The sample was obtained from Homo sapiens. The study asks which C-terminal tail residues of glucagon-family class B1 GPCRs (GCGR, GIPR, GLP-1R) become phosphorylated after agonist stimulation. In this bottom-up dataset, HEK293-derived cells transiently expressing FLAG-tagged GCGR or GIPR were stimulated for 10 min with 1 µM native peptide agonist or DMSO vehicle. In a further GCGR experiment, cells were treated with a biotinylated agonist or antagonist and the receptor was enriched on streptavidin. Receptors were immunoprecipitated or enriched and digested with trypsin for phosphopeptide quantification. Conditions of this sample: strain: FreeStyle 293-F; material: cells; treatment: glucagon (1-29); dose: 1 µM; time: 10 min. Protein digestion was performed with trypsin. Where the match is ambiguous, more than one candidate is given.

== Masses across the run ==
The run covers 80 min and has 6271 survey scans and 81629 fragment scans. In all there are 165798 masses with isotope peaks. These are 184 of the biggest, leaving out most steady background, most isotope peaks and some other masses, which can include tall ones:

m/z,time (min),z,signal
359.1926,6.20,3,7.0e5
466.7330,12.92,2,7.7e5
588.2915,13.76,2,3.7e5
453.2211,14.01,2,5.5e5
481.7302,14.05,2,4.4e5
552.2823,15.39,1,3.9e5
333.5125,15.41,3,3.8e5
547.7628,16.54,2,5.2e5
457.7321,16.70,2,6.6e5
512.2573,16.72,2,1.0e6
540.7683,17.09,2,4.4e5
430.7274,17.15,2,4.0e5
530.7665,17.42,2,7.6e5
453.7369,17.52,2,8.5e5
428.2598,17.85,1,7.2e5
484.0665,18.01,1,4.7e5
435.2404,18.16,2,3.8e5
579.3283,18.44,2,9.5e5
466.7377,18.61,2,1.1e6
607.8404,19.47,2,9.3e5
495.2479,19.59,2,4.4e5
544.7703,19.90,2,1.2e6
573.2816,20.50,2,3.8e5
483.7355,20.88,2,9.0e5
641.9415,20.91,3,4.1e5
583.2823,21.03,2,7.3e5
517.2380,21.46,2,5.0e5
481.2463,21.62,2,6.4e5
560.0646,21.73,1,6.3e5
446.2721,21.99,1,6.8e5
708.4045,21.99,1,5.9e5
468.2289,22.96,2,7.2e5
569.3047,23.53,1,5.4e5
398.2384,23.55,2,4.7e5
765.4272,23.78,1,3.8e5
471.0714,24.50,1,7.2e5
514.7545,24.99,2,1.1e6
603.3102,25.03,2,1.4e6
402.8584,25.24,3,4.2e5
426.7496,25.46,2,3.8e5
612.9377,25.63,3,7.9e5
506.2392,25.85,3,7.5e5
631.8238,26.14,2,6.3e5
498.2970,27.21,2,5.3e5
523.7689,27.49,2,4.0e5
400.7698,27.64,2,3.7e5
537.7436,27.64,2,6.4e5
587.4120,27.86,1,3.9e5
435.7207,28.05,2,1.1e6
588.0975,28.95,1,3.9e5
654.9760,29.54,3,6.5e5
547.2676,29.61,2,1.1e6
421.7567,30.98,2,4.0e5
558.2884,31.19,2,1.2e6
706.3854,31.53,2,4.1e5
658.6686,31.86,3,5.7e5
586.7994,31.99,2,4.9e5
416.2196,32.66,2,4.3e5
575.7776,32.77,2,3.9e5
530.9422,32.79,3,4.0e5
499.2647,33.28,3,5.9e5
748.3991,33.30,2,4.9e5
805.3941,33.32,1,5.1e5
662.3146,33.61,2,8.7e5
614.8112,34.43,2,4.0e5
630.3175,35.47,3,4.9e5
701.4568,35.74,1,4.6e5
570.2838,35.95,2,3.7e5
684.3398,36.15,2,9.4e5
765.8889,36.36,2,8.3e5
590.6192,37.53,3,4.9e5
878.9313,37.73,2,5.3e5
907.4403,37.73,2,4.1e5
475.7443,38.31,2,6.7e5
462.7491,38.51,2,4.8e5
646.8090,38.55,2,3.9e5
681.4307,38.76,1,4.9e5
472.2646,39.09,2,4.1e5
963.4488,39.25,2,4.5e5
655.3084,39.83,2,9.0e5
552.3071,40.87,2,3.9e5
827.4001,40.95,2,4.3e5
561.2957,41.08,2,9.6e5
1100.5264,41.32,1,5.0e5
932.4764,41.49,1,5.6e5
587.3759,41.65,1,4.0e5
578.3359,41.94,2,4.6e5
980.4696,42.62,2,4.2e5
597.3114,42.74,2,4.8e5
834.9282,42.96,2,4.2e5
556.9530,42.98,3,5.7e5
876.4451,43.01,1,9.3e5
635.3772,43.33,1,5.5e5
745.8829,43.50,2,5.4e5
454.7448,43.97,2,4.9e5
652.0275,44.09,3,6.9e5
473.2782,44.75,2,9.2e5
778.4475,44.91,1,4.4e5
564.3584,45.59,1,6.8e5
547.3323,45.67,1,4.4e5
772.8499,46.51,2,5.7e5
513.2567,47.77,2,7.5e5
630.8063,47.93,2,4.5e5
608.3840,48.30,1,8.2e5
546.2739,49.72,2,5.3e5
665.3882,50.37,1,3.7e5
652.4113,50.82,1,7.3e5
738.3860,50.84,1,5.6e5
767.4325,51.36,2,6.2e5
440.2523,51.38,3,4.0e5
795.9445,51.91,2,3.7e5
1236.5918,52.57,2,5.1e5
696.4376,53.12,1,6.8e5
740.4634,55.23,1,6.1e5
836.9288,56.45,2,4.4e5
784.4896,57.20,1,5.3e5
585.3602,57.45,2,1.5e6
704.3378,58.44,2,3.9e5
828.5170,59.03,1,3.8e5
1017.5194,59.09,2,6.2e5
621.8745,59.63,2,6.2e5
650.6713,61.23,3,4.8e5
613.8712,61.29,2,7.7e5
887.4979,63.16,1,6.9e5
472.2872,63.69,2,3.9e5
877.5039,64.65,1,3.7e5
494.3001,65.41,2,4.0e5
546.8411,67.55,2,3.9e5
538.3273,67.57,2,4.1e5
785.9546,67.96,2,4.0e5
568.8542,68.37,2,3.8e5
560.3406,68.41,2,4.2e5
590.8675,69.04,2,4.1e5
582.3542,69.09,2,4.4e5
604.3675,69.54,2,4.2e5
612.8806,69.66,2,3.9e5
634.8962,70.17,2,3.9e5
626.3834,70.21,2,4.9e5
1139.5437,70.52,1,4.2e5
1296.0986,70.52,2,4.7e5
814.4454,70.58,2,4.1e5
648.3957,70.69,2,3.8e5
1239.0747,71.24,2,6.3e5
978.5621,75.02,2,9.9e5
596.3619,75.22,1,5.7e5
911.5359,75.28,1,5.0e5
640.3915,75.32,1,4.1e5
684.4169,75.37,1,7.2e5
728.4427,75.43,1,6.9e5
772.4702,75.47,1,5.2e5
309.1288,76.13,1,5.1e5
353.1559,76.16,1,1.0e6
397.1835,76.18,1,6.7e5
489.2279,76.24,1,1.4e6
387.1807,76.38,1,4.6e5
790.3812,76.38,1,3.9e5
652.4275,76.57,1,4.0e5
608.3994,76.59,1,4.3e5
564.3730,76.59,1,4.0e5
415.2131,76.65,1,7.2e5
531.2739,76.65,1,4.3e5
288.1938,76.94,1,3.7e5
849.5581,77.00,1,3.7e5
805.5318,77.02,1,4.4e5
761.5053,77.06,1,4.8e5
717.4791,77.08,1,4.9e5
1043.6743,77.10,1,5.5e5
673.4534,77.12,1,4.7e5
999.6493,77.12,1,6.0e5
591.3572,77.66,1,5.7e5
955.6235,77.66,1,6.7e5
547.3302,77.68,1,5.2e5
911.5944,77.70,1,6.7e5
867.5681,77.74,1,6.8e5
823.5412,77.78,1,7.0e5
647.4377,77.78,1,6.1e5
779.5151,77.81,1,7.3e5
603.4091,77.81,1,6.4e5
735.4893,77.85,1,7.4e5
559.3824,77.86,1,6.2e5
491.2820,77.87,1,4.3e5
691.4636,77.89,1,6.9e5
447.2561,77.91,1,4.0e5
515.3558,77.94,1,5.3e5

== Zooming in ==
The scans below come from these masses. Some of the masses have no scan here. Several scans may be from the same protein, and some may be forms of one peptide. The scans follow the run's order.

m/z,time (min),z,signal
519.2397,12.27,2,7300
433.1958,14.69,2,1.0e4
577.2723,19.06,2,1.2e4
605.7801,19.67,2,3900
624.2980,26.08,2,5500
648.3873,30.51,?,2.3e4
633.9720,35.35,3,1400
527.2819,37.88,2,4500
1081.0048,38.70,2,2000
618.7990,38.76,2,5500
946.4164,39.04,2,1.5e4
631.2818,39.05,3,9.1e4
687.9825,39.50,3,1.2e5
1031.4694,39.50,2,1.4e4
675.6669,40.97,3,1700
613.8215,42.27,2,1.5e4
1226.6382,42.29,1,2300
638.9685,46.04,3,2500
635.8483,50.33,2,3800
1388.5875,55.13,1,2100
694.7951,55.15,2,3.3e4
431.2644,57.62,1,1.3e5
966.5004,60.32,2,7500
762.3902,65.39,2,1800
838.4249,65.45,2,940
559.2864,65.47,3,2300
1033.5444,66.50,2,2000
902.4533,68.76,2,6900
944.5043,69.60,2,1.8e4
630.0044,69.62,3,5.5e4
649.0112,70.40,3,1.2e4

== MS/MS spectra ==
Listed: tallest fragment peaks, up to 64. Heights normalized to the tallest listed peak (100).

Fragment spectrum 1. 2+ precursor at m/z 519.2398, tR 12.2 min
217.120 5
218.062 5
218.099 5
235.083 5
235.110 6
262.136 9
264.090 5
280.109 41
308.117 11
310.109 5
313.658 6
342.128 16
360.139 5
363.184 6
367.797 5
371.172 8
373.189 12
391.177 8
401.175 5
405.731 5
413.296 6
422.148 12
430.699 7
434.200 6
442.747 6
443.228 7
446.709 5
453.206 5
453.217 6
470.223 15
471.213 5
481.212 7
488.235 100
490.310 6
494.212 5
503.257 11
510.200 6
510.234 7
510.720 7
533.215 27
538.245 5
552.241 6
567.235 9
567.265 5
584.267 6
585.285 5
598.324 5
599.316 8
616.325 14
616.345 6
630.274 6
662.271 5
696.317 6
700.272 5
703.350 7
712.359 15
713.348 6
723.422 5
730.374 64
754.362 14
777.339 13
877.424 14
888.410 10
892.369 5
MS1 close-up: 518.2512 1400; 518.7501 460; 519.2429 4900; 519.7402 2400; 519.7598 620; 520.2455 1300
Matches: {"C(cam)FNKPEDK": "firm"}
Source protein: Ubiquitin-ribosomal protein eS31 fusion protein (RPS27A, P62979)
Peak assignments:
- 262.136: y2
- 391.177: y3
- 488.235: y4
- 616.325: y5
- 730.374: y6
- 877.424: y7
- 422.148: b3
- 470.223: y4-18
- 471.213: y4-17
- 598.324: y5-18
- 712.359: y6-18
- 713.348: y6-17
- 533.215: b4-17
- 630.274: b5-17
- 280.109: a2
- 510.234: precursor-18(2+)
- 510.720: precursor-17(2+)
- 342.128: int. PED

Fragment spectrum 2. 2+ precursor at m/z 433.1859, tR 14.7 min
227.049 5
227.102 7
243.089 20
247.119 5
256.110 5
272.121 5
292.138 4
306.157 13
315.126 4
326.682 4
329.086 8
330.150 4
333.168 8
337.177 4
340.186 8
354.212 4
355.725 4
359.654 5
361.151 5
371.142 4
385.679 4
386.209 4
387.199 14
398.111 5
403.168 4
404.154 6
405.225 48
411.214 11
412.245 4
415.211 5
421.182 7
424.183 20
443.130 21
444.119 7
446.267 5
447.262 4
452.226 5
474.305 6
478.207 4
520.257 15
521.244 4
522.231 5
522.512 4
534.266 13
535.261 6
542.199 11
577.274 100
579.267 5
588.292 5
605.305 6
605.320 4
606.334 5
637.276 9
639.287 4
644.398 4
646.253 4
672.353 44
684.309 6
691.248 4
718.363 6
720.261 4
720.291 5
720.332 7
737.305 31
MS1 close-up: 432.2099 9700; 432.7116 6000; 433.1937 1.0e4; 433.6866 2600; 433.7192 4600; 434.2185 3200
Matches: {"QC(cam)GDVMR": "firm"}
Source protein: Myosin light polypeptide 6 (MYL6, P60660) (or a close relative)
Peak assignments:
- 306.157: y2
- 405.225: y3
- 520.257: y4
- 577.274: y5
- 737.305: y6
- 691.248: b6
- 329.086: b3-17
- 443.130: b4-18
- 444.119: b4-17
- 542.199: b5-18
- 424.183: precursor-18(2+)
- 272.121: int. GDV

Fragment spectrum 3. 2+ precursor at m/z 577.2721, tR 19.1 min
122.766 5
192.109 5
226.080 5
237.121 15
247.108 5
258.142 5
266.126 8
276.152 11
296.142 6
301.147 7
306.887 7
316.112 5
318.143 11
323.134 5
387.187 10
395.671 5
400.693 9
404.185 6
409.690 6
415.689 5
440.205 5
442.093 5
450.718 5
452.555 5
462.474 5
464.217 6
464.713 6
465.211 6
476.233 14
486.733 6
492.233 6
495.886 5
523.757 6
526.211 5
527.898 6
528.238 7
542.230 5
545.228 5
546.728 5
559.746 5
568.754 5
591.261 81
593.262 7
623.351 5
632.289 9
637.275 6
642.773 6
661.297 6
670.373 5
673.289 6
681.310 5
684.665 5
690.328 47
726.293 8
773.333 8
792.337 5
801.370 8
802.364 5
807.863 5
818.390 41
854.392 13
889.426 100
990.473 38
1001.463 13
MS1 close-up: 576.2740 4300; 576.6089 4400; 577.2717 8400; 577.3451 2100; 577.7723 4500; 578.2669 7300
Matches: {"YTAQVDAEEK": "firm"}
Source protein: ATP synthase peripheral stalk subunit d, mitochondrial (ATP5PD, O75947)
Peak assignments:
- 276.152: y2
- 476.233: y4
- 591.261: y5
- 690.328: y6
- 818.390: y7
- 889.426: y8
- 990.473: y9
- 464.217: b4
- 258.142: y2-18
- 387.187: y3-18
- 801.370: y7-17
- 400.693: y7-18(2+)
- 486.733: y9-18(2+)
- 247.108: b2-18
- 318.143: b3-18
- 237.121: a2
- 568.754: precursor-17(2+)
- 316.112: int. DAE

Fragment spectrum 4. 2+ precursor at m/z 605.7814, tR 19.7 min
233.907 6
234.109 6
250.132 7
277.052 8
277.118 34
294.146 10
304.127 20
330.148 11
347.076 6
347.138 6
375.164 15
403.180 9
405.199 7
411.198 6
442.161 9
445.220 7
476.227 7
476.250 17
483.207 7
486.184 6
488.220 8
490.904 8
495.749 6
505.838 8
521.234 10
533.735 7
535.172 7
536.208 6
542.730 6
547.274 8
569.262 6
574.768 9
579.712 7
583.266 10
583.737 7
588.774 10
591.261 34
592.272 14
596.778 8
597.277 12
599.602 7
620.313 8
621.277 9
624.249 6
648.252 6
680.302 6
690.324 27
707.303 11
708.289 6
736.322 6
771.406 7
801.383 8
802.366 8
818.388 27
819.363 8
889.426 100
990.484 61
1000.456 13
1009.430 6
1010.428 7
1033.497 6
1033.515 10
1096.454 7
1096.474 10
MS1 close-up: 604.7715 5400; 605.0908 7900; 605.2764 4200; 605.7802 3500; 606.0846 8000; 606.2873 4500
Relative to scan 3, the neutral mass is about 57.02 Da heavier. The peaks in common include scan 3's y4, y5, y6, y7, y8 and y9. Shifted by that mass: scan 3's b4 to 521.234.
Matches: {"(cam)-YTAQVDAEEK": "good"}
Source protein: ATP synthase peripheral stalk subunit d, mitochondrial (ATP5PD, O75947)
Peak assignments:
- 405.199: y3
- 476.227: y4
- 591.261: y5
- 690.324: y6
- 818.388: y7
- 889.426: y8
- 445.220: y8(2+)
- 990.484: y9
- 495.749: y9(2+)
- 521.234: b4
- 620.313: b5
- 304.127: b2-18
- 375.164: b3-18
- 294.146: a2
- 596.778: precursor-18(2+)
- 597.277: precursor-17(2+)

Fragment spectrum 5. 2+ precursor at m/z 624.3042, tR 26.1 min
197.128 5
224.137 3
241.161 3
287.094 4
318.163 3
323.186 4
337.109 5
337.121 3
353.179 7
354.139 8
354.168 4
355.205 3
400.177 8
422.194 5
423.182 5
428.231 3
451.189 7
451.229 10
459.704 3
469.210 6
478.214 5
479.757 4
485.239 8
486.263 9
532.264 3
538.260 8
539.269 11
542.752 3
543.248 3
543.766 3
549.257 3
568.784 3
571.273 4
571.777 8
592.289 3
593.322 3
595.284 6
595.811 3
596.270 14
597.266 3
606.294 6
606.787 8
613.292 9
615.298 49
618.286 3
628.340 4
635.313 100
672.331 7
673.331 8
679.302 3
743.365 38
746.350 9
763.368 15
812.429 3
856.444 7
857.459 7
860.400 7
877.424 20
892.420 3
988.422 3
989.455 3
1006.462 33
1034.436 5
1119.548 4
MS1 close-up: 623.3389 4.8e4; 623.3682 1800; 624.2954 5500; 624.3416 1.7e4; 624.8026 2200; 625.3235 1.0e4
Matches: {"QLENQPSEFR": "firm"}
Source protein: mRNA export factor RAE1 (RAE1, P78406)
Peak assignments:
- 451.229: y3
- 538.260: y4
- 635.313: y5
- 318.163: y5(2+)
- 763.368: y6
- 877.424: y7
- 1006.462: y8
- 1119.548: y9
- 485.239: b4
- 613.292: b5
- 618.286: y5-17
- 746.350: y6-17
- 860.400: y7-17
- 224.137: b2-18
- 353.179: b3-18
- 354.168: b3-17
- 595.284: b5-18
- 596.270: b5-17
- 615.298: precursor-18(2+)

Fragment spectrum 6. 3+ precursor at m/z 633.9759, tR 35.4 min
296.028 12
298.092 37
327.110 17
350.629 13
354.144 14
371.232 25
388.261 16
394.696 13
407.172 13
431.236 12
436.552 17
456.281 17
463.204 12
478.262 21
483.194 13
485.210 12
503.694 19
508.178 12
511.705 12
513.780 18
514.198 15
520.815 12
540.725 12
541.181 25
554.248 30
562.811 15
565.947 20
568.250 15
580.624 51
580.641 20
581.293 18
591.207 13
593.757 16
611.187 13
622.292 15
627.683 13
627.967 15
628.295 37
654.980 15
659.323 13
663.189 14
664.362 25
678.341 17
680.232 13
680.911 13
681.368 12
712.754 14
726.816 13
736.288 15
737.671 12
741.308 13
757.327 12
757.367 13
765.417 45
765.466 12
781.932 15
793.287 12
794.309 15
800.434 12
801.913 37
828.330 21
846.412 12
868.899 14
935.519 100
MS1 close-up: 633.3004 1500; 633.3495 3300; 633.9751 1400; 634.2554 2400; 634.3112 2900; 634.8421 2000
Matches: {"C(cam)HENSSLHGITFEQIK": "firm"}
Source protein: Probable helicase with zinc finger domain (HELZ, P42694)
Peak assignments:
- 388.261: y3
- 664.362: y5
- 765.417: y6
- 935.519: y8
- 801.913: y14(2+)
- 580.624: y15(3+)
- 298.092: b2
- 541.181: b4
- 828.330: b7
- 483.194: b8(2+)
- 511.705: b9(2+)
- 568.250: b10(2+)
- 371.232: y3-17
- 431.236: y7-17(2+)
- 611.187: b5-17
- 868.899: b15-17(2+)
- 627.967: precursor-18(3+)
- 628.295: precursor-17(3+)

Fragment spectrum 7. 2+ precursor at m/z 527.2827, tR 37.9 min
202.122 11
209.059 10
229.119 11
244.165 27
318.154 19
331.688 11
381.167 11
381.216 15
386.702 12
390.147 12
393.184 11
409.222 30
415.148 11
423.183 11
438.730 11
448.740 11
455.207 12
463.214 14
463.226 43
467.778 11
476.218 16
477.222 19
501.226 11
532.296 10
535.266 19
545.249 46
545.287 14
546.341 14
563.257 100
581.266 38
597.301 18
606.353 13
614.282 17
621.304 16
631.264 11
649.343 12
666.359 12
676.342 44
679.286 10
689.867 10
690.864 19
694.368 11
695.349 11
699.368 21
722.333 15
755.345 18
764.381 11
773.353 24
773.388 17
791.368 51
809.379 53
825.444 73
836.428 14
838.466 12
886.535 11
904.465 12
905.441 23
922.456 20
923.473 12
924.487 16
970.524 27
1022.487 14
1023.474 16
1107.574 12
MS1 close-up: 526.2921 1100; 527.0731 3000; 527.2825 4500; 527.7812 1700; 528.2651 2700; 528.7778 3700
Matches: {"IDPHTGTSIL": "firm"}
Source protein: Probable helicase with zinc finger domain (HELZ, P42694)
Peak assignments:
- 825.444: y8
- 229.119: b2
- 463.226: b4
- 621.304: b6
- 722.333: b7
- 809.379: b8
- 922.456: b9
- 791.368: b8-18
- 904.465: b9-18
- 393.184: int. PHTG
- 581.266: int. PHTGTS

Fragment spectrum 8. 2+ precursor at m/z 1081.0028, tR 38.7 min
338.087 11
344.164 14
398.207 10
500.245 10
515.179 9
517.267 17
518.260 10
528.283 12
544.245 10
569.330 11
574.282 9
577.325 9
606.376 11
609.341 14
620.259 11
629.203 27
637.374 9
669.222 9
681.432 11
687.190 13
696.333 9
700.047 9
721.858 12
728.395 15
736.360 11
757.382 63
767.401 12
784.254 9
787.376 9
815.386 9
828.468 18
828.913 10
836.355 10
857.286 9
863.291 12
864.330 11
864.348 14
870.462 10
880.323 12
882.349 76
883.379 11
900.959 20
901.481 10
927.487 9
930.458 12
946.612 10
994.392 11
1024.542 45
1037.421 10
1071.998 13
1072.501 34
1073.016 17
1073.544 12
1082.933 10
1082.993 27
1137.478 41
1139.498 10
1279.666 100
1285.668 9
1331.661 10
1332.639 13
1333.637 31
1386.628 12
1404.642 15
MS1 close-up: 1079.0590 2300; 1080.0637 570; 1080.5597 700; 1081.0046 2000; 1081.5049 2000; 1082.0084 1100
Matches: {"ADDPDDGPVPGTPGLPGSTGNPK": "good"}
Source protein: Protein spinster homolog 1 (SPNS1, Q9H2V7)
Peak assignments:
- 757.382: y8
- 870.462: y9
- 927.487: y10
- 1024.542: y11
- 1279.666: y14
- 930.458: y20(2+)
- 629.203: b6
- 882.349: b9
- 1137.478: b12
- 1404.642: b15
- 398.207: y4-17
- 864.330: b9-18
- 1386.628: b15-18
- 1071.998: precursor-18(2+)
- 1072.501: precursor-17(2+)

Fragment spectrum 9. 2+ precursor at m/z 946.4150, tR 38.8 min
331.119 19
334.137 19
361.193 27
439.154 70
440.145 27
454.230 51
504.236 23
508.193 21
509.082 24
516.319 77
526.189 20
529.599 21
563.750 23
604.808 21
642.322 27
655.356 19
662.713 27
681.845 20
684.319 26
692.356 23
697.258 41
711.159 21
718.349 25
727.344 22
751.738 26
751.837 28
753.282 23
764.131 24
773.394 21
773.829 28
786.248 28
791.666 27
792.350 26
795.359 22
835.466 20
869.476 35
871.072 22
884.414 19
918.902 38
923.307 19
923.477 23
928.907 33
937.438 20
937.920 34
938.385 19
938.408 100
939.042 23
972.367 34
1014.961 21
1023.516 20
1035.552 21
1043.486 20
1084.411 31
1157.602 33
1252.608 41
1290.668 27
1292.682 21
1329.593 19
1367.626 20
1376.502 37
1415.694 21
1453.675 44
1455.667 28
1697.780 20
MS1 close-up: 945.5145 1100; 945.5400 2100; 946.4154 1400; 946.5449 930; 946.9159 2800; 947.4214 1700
Matches: {"GHEDSNGC(cam)INYEELVR": "firm"}
Source protein: a variant or close relative of Myosin light polypeptide 6 (MYL6, P60660)
Peak assignments:
- 516.319: y4
- 1035.552: y8
- 1252.608: y10
- 1453.675: y12
- 727.344: y12(2+)
- 439.154: b4
- 526.189: b5
- 697.258: b7
- 1084.411: b10
- 1376.502: b12
- 753.282: b13(2+)
- 718.349: y12-18(2+)
- 937.920: precursor-17(2+)

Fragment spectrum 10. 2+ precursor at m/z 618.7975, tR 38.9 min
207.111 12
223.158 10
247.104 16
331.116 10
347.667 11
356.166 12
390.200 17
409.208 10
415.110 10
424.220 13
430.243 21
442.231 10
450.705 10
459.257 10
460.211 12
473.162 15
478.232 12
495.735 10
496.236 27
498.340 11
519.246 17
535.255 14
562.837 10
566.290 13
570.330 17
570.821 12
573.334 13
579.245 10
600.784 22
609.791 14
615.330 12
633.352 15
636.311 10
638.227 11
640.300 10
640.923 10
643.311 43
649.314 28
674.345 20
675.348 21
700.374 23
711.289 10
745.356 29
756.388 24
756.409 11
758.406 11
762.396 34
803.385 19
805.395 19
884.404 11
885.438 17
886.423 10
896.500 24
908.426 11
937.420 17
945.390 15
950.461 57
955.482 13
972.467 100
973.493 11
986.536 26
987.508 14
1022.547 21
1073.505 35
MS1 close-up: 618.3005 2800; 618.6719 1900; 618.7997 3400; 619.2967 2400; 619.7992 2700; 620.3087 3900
Matches: {"YTSELFYEGK": "firm"}
Source protein: Probable helicase with zinc finger domain (HELZ, P42694)
Peak assignments:
- 496.236: y4
- 643.311: y5
- 756.388: y6
- 885.438: y7
- 972.467: y8
- 1073.505: y9
- 478.232: y4-18
- 247.104: b2-18
- 609.791: precursor-18(2+)
- 390.200: int. ELF
- 424.220: int. LFY

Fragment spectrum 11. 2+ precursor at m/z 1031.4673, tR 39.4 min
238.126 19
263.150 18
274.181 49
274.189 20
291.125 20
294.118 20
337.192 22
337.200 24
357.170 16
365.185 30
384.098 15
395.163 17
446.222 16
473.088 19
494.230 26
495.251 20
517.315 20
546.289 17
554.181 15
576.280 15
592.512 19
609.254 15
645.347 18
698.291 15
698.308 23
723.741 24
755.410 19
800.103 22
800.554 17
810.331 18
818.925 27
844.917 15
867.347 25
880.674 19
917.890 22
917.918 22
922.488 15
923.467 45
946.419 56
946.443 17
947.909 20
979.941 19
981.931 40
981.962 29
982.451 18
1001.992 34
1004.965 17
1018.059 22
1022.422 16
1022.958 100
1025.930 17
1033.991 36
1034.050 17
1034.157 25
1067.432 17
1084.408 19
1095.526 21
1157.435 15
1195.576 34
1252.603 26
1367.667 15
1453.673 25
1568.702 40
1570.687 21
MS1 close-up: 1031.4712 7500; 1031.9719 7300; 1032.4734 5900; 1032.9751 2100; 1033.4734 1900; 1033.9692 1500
Compared with scan 9, the neutral mass is about 170.10 Da heavier. The peaks in common include scan 9's y10 and y12. Moved by the same mass: scan 9's b4 to 609.254 (b6 here), b7 to 867.347 (b9 here).
Matches: {"VAGHEDSNGC(cam)INYEELVR": "firm"}
Source protein: a variant or close relative of Myosin light polypeptide 6 (MYL6, P60660)
Peak assignments:
- 274.189: y2
- 645.347: y5
- 1195.576: y9
- 1252.603: y10
- 1453.673: y12
- 1568.702: y13
- 917.918: y15(2+)
- 946.419: y16(2+)
- 981.931: y17(2+)
- 494.230: b5
- 609.254: b6
- 810.331: b8
- 867.347: b9
- 1022.958: precursor-17(2+)

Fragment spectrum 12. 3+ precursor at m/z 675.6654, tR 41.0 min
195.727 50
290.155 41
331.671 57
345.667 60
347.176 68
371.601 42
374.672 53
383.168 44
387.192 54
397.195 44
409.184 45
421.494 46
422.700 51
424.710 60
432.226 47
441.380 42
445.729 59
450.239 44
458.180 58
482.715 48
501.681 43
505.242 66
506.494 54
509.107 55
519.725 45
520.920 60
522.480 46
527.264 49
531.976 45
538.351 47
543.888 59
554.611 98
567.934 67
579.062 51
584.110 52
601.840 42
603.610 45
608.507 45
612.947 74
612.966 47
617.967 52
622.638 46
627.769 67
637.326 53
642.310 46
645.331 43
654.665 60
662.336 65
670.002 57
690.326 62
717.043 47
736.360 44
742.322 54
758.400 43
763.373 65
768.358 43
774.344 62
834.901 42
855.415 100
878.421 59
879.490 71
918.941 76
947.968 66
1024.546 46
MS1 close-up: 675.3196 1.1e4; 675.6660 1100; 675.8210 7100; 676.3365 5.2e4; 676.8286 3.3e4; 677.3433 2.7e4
Matches: {"TGISHGHTVYVVHDGFEGL": "tentative"}
Source protein: ATP-dependent 6-phosphofructokinase, liver type (PFKL, P17858), if the peptide is right
Peak assignments:
- 774.344: y7
- 690.326: b7
- 345.667: b7(2+)
- 445.729: b9(2+)
- 527.264: b10(2+)
- 918.941: b17(2+)
- 855.415: y8-18
- 387.192: b8-18(2+)
- 662.336: a7
- 670.002: precursor-17(3+)

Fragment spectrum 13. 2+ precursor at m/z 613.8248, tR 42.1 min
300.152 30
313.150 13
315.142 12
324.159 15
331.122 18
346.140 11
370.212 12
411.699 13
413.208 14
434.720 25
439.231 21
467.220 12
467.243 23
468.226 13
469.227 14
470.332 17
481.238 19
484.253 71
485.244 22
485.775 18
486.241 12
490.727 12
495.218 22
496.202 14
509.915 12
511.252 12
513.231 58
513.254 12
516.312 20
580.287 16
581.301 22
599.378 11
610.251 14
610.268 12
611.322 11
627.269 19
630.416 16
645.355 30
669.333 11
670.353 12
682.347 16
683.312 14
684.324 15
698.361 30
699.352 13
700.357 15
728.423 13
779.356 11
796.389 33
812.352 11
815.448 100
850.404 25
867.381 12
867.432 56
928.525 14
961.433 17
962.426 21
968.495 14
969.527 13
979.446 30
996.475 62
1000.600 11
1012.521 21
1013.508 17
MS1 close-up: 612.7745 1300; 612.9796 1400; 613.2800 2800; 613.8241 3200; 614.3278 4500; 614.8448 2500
Matches: {"ALGQNPTNAEVL": "firm"}
Source protein: Myosin light polypeptide 6 (MYL6, P60660) (or a close relative)
Peak assignments:
- 370.212: b4
- 484.253: b5
- 581.301: b6
- 682.347: b7
- 796.389: b8
- 867.432: b9
- 996.475: b10
- 467.220: b5-17
- 779.356: b8-17
- 850.404: b9-17
- 979.446: b10-17
- 313.150: int. NPT
- 513.231: int. PTNAE

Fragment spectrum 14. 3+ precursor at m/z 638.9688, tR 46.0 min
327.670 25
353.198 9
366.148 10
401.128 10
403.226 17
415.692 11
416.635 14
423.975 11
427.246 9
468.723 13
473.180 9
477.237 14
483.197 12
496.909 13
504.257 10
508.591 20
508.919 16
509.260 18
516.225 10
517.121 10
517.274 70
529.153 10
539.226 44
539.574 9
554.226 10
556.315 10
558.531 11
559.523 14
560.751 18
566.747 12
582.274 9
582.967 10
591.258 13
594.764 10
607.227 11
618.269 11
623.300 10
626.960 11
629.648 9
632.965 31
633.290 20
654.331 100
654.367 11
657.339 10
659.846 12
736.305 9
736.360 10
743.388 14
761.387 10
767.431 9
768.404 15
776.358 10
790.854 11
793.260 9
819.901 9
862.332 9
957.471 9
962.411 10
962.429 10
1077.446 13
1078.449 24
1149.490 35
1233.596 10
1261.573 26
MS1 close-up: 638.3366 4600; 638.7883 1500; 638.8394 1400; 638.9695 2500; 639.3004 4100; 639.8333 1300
Matches: {"FEDVRDAEDALHNLDR": "good"}
Source protein: Serine/arginine-rich splicing factor 10 (SRSF10, O75494)
Peak assignments:
- 403.226: y3
- 517.274: y4
- 654.331: y5
- 327.670: y5(2+)
- 477.237: y8(2+)
- 508.591: y13(3+)
- 819.901: y14(2+)
- 962.429: b8
- 1077.446: b9
- 539.226: b9(2+)
- 1261.573: b11
- 468.723: y8-17(2+)
- 632.965: precursor-18(3+)
- 633.290: precursor-17(3+)

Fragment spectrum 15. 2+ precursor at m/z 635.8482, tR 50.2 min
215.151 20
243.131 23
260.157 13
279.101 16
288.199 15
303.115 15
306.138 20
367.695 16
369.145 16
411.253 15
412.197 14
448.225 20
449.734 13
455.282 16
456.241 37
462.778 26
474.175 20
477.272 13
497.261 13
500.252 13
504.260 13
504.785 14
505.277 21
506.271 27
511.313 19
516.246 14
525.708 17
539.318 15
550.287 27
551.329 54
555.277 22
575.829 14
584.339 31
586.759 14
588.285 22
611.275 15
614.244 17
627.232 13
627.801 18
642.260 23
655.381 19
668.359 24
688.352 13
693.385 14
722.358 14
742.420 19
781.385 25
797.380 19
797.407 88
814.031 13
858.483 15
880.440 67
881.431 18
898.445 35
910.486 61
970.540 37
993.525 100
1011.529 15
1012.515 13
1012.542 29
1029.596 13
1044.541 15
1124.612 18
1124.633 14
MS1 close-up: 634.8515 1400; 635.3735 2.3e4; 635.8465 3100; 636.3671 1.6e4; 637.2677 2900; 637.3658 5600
Matches: {"IPLSQEEITLQ": "firm"}
Source protein: Methylcrotonoyl-CoA carboxylase subunit alpha, mitochondrial (MCCC1, Q96RQ3)
Peak assignments:
- 260.157: y2
- 411.253: b4
- 539.318: b5
- 668.359: b6
- 797.407: b7
- 910.486: b8
- 1011.529: b9
- 1124.612: b10
- 243.131: y2-17
- 993.525: b9-18
- 555.277: int. PLSQE

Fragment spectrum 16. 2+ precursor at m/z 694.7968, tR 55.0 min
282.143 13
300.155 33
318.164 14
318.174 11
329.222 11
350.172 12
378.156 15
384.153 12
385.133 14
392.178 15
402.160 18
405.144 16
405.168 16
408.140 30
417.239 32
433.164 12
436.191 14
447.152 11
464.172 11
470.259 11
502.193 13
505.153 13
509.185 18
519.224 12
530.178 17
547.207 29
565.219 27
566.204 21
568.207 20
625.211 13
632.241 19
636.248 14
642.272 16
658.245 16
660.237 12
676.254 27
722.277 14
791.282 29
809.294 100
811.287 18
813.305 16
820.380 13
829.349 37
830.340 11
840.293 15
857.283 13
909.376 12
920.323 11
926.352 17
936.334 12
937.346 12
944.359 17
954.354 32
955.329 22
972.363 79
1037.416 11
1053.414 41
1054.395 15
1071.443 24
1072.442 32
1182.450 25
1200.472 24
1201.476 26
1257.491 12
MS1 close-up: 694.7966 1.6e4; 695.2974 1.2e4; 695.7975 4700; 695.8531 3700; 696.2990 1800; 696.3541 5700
Matches: {"DQGTYEDYVEGL": "good", "QDGTYEDYVEGL": "speculative"}
Source protein: Myosin light polypeptide 6 (MYL6, P60660)
Peak assignments for the first candidate:
- 318.164: y3
- 417.239: y4
- 402.160: b4
- 565.219: b5
- 809.294: b7
- 972.363: b8
- 1071.443: b9
- 1200.472: b10
- 1257.491: b11
- 300.155: y3-18
- 384.153: b4-18
- 385.133: b4-17
- 547.207: b5-18
- 676.254: b6-18
- 791.282: b7-18
- 954.354: b8-18
- 955.329: b8-17
- 1053.414: b9-18
- 1054.395: b9-17
- 1182.450: b10-18
- 944.359: a8
- 408.140: int. YED
- 509.185: int. TYED
- 1072.442: b9+i
- 1201.476: b10+i

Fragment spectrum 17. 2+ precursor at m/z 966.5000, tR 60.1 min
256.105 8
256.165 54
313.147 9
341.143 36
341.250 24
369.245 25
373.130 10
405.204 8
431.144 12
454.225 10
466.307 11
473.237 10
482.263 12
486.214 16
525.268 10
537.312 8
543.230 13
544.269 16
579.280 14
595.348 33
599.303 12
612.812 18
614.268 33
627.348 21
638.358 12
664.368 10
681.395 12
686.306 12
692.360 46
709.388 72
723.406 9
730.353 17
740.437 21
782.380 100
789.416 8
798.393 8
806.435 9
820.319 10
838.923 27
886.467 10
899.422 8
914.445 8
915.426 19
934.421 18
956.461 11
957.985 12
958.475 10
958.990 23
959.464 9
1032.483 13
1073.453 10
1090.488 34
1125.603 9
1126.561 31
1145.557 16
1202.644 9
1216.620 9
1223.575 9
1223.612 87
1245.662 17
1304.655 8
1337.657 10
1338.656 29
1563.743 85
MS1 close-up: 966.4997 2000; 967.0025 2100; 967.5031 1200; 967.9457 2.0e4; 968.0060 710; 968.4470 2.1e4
Matches: {"LAALPENPPAIDWAYYK": "firm"}
Source protein: ATP synthase peripheral stalk subunit d, mitochondrial (ATP5PD, O75947)
Peak assignments:
- 473.237: y3
- 544.269: y4
- 730.353: y5
- 958.475: y7
- 1126.561: y9
- 1223.612: y10
- 1337.657: y11
- 1563.743: y13
- 782.380: y13(2+)
- 838.923: y14(2+)
- 256.165: b3
- 369.245: b4
- 466.307: b5
- 595.348: b6
- 709.388: b7
- 806.435: b8
- 1202.644: b12
- 692.360: b7-17
- 789.416: b8-17
- 886.467: b9-17
- 681.395: a7
- 957.985: precursor-17(2+)

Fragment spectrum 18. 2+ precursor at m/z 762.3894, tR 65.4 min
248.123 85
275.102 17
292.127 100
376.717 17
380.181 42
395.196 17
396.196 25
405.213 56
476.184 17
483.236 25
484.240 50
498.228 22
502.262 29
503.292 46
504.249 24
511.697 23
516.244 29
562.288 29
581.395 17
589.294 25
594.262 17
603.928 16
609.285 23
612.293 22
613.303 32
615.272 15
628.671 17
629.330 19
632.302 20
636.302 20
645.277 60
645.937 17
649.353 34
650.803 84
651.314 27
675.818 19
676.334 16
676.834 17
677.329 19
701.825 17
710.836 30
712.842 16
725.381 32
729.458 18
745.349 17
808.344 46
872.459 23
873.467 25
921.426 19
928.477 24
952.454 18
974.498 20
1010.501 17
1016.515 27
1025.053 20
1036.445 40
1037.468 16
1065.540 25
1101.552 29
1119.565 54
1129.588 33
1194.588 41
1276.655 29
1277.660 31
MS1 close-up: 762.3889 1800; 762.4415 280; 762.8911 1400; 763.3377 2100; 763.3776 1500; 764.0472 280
Matches: {"YQIPLSADQLFTQ": "firm"}
Source protein: Probable helicase with zinc finger domain (HELZ, P42694)
Peak assignments:
- 248.123: y2
- 395.196: y3
- 1119.565: y10
- 292.127: b2
- 405.213: b3
- 502.262: b4
- 1016.515: b9
- 1129.588: b10
- 1276.655: b11
- 1101.552: y10-18
- 275.102: b2-17
- 484.240: int. PLSAD
- 1277.660: b11+i

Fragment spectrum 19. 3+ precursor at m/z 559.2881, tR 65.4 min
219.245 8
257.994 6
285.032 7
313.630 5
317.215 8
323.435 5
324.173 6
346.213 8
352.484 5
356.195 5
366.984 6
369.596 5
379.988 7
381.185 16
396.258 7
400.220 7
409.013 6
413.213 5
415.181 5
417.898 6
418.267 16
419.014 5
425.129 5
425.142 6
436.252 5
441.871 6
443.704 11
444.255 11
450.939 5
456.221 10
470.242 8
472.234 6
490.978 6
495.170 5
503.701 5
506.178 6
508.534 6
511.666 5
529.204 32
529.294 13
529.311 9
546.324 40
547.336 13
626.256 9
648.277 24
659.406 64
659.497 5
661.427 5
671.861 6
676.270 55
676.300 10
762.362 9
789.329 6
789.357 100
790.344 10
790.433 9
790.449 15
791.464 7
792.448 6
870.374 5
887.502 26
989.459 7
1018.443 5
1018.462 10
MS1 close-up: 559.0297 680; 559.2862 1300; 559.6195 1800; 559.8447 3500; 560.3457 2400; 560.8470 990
Matches: {"DFEHFLPMLQTVAK": "firm"}
Source protein: Myosin light polypeptide 6 (MYL6, P60660)
Peak assignments:
- 317.215: y3
- 418.267: y4
- 546.324: y5
- 659.406: y6
- 790.449: y7
- 887.502: y8
- 444.255: y8(2+)
- 529.204: b4
- 676.270: b5
- 789.357: b6
- 443.704: b7(2+)
- 529.294: y5-17
- 648.277: a5
- 400.220: int. QTVA
- 470.242: int. PMLQ

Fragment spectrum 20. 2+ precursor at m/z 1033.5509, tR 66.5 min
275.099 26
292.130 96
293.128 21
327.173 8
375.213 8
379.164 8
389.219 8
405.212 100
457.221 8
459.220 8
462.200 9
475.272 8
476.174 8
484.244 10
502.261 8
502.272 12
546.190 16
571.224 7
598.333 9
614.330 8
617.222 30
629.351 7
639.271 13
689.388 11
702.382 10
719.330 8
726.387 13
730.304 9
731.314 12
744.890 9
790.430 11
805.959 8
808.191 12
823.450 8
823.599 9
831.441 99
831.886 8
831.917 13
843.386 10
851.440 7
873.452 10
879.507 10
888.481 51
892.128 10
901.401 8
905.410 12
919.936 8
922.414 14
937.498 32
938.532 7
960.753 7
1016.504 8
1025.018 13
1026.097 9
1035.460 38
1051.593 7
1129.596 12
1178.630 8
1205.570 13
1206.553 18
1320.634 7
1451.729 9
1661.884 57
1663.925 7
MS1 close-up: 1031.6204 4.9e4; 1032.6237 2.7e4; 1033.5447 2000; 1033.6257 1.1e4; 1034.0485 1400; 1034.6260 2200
Compared with scan 18, this peptide measures about 542.32 Da heavier. The peaks in common include that scan's b2, b3, b4, b9 and b10. Moved by the same mass: scan 18's y2 to 790.430 (y7 here), y3 to 937.498 (y8 here), y10 to 1661.884 (y15 here).
Matches: {"YQIPLSADQLFTQSVLDK": "firm"}
Source protein: Probable helicase with zinc finger domain (HELZ, P42694)
Peak assignments:
- 689.388: y6
- 790.430: y7
- 937.498: y8
- 1178.630: y10
- 1451.729: y13
- 1661.884: y15
- 831.441: y15(2+)
- 292.130: b2
- 405.212: b3
- 502.261: b4
- 702.382: b6
- 1016.504: b9
- 1129.596: b10
- 275.099: b2-17
- 598.333: b5-17
- 1025.018: precursor-17(2+)
- 389.219: int. QLF
- 484.244: int. PLSAD

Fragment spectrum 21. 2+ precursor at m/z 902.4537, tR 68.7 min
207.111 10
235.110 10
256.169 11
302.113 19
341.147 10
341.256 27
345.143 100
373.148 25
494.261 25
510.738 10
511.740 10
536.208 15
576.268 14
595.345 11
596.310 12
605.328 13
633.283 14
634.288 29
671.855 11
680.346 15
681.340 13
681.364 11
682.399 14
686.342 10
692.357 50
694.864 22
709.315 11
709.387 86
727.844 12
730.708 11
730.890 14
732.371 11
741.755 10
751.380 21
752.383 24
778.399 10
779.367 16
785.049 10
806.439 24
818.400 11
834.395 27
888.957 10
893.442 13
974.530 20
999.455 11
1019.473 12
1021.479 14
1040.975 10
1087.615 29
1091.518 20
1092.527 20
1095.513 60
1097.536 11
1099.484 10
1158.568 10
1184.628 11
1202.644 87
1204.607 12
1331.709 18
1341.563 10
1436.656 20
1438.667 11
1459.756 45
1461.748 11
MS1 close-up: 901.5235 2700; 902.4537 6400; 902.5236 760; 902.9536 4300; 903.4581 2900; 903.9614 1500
Relative to scan 17, the neutral mass is about 128.09 Da lighter. The peaks in common include scan 17's b3, b6, b7, b8 and b12. Shifted by that mass: that scan's y3 to 345.143 (y2 here), y10 to 1095.513 (y9 here).
Matches: {"LAALPENPPAIDWAYY": "firm"}
Source protein: ATP synthase peripheral stalk subunit d, mitochondrial (ATP5PD, O75947)
Peak assignments:
- 345.143: y2
- 1095.513: y9
- 256.169: b3
- 595.345: b6
- 709.387: b7
- 806.439: b8
- 974.530: b10
- 1087.615: b11
- 1202.644: b12
- 1459.756: b14
- 692.357: b7-17
- 1184.628: b12-18
- 893.442: precursor-18(2+)
- 207.111: int. AY-28
- 235.110: int. AY
- 302.113: int. DW
- 341.147: int. PEN
- 373.148: int. DWA
- 494.261: int. PPAID

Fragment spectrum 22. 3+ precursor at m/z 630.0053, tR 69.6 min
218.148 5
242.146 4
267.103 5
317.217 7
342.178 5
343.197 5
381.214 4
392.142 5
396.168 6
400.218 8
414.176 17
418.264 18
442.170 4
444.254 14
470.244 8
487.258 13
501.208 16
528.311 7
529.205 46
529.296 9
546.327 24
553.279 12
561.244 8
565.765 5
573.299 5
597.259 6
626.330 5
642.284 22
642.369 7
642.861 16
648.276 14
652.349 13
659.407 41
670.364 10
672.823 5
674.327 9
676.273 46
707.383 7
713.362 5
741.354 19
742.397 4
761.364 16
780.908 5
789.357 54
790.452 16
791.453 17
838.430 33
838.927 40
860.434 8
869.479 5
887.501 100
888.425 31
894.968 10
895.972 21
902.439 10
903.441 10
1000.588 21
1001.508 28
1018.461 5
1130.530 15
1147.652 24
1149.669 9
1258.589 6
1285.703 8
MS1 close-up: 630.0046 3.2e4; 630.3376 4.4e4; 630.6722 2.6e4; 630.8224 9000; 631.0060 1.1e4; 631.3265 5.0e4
Relative to scan 19, the neutral mass is about 212.15 Da heavier. Recurring here: that scan's y3, y4, y5, y6, y7, y8 and y8(2+). Shifted by that mass: that scan's b4 to 741.354 (b6 here), b5 to 888.425 (b7 here), b6 to 1001.508 (b8 here).
Matches: {"VLDFEHFLPMLQTVAK": "firm"}
Source protein: Myosin light polypeptide 6 (MYL6, P60660)
Peak assignments:
- 218.148: y2
- 317.217: y3
- 418.264: y4
- 546.327: y5
- 659.407: y6
- 790.452: y7
- 887.501: y8
- 444.254: y8(2+)
- 1000.588: y9
- 1147.652: y10
- 642.861: y11(2+)
- 707.383: y12(2+)
- 780.908: y13(2+)
- 838.430: y14(2+)
- 894.968: y15(2+)
- 741.354: b6
- 888.425: b7
- 1001.508: b8
- 528.311: y5-18
- 529.296: y5-17
- 869.479: y8-18
- 713.362: a6
- 860.434: a7
- 343.197: int. LQT
- 392.142: int. DFE
- 396.168: int. FEH-18
- 400.218: int. QTVA
- 414.176: int. FEH
- 470.244: int. PMLQ
- 529.205: int. DFEH
- 561.244: int. FEHF
- 838.927: y14(2+)+i

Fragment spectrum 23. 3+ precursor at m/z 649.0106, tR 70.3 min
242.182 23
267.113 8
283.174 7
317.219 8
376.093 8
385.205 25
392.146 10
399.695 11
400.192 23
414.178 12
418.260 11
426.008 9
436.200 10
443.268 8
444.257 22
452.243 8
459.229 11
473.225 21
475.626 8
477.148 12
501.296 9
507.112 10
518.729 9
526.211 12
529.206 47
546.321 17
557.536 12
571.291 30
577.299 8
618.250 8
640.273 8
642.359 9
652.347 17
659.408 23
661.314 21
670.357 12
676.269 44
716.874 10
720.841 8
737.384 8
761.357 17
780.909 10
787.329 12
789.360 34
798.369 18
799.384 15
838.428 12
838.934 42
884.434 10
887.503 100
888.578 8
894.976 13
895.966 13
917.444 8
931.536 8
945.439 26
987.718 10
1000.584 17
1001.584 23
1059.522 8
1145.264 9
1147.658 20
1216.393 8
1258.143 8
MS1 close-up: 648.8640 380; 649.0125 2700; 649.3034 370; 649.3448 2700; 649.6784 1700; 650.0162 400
Compared with scan 22, the neutral mass is about 57.02 Da heavier. Shared peaks include scan 22's y6, y8, y8(2+), y9, y10, y13(2+), y14(2+) and y15(2+). Moved by the same mass: that scan's b6 to 798.369, b7 to 945.439.
Matches: {"(cam)-VLDFEHFLPMLQTVAK": "good"}
Source protein: Myosin light polypeptide 6 (MYL6, P60660)
Peak assignments:
- 317.219: y3
- 418.260: y4
- 546.321: y5
- 659.408: y6
- 887.503: y8
- 444.257: y8(2+)
- 1000.584: y9
- 1147.658: y10
- 780.909: y13(2+)
- 838.428: y14(2+)
- 894.976: y15(2+)
- 385.205: b3
- 661.314: b5
- 798.369: b6
- 399.695: b6(2+)
- 945.439: b7
- 473.225: b7(2+)
- 242.182: a2
- 917.444: a7
- 392.146: int. DFE
- 414.178: int. FEH
- 529.206: int. DFEH
- 571.291: int. PMLQT
- 670.357: int. PMLQTV

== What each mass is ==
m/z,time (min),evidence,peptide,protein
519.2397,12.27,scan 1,C(cam)FNKPEDK,RPS27A
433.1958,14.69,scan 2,QC(cam)GDVMR,MYL6 (or a close relative)
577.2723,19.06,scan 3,YTAQVDAEEK,ATP5PD
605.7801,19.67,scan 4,(cam)-YTAQVDAEEK,ATP5PD
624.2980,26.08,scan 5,QLENQPSEFR,RAE1
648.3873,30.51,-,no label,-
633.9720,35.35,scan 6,C(cam)HENSSLHGITFEQIK,HELZ
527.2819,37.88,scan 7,IDPHTGTSIL,HELZ
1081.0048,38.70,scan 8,ADDPDDGPVPGTPGLPGSTGNPK,SPNS1
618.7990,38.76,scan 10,YTSELFYEGK,HELZ
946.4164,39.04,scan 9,GHEDSNGC(cam)INYEELVR,a variant or close relative of MYL6
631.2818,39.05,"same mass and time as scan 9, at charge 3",GHEDSNGC(cam)INYEELVR,a variant or close relative of MYL6
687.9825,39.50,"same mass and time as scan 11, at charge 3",VAGHEDSNGC(cam)INYEELVR,a variant or close relative of MYL6
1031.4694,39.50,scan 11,VAGHEDSNGC(cam)INYEELVR,a variant or close relative of MYL6
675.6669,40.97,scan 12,TGISHGHTVYVVHDGFEGL (uncertain),"PFKL, if the peptide is right"
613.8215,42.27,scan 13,ALGQNPTNAEVL,MYL6 (or a close relative)
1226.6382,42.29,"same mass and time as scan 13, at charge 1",ALGQNPTNAEVL,MYL6 (or a close relative)
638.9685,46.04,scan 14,FEDVRDAEDALHNLDR,SRSF10
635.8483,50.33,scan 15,IPLSQEEITLQ,MCCC1
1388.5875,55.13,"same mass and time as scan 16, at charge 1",DQGTYEDYVEGL,MYL6
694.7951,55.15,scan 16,DQGTYEDYVEGL,MYL6
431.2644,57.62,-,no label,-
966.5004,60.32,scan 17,LAALPENPPAIDWAYYK,ATP5PD
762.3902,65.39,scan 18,YQIPLSADQLFTQ,HELZ
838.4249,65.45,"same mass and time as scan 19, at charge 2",DFEHFLPMLQTVAK,MYL6
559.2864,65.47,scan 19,DFEHFLPMLQTVAK,MYL6
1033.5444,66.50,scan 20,YQIPLSADQLFTQSVLDK,HELZ
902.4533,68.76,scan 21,LAALPENPPAIDWAYY,ATP5PD
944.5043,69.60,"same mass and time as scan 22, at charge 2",VLDFEHFLPMLQTVAK,MYL6
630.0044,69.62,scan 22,VLDFEHFLPMLQTVAK,MYL6
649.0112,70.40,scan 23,(cam)-VLDFEHFLPMLQTVAK,MYL6

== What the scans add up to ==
- Scans 2, 9, 11, 13, 16, 19, 22 and 23: 7 peptides of Myosin light polypeptide 6 (MYL6, P60660) or of its close relatives.
- Scans 3, 4, 17 and 21: 3 peptides of ATP synthase peripheral stalk subunit d, mitochondrial (ATP5PD, O75947). These scans cover residues 42-58 and 86-95 of its 161 residues.
- Scans 6, 7, 10, 18 and 20: 5 peptides of Probable helicase with zinc finger domain (HELZ, P42694). These scans cover residues 432-449, 875-884, 1071-1086 and 1184-1193 of its 1942 residues.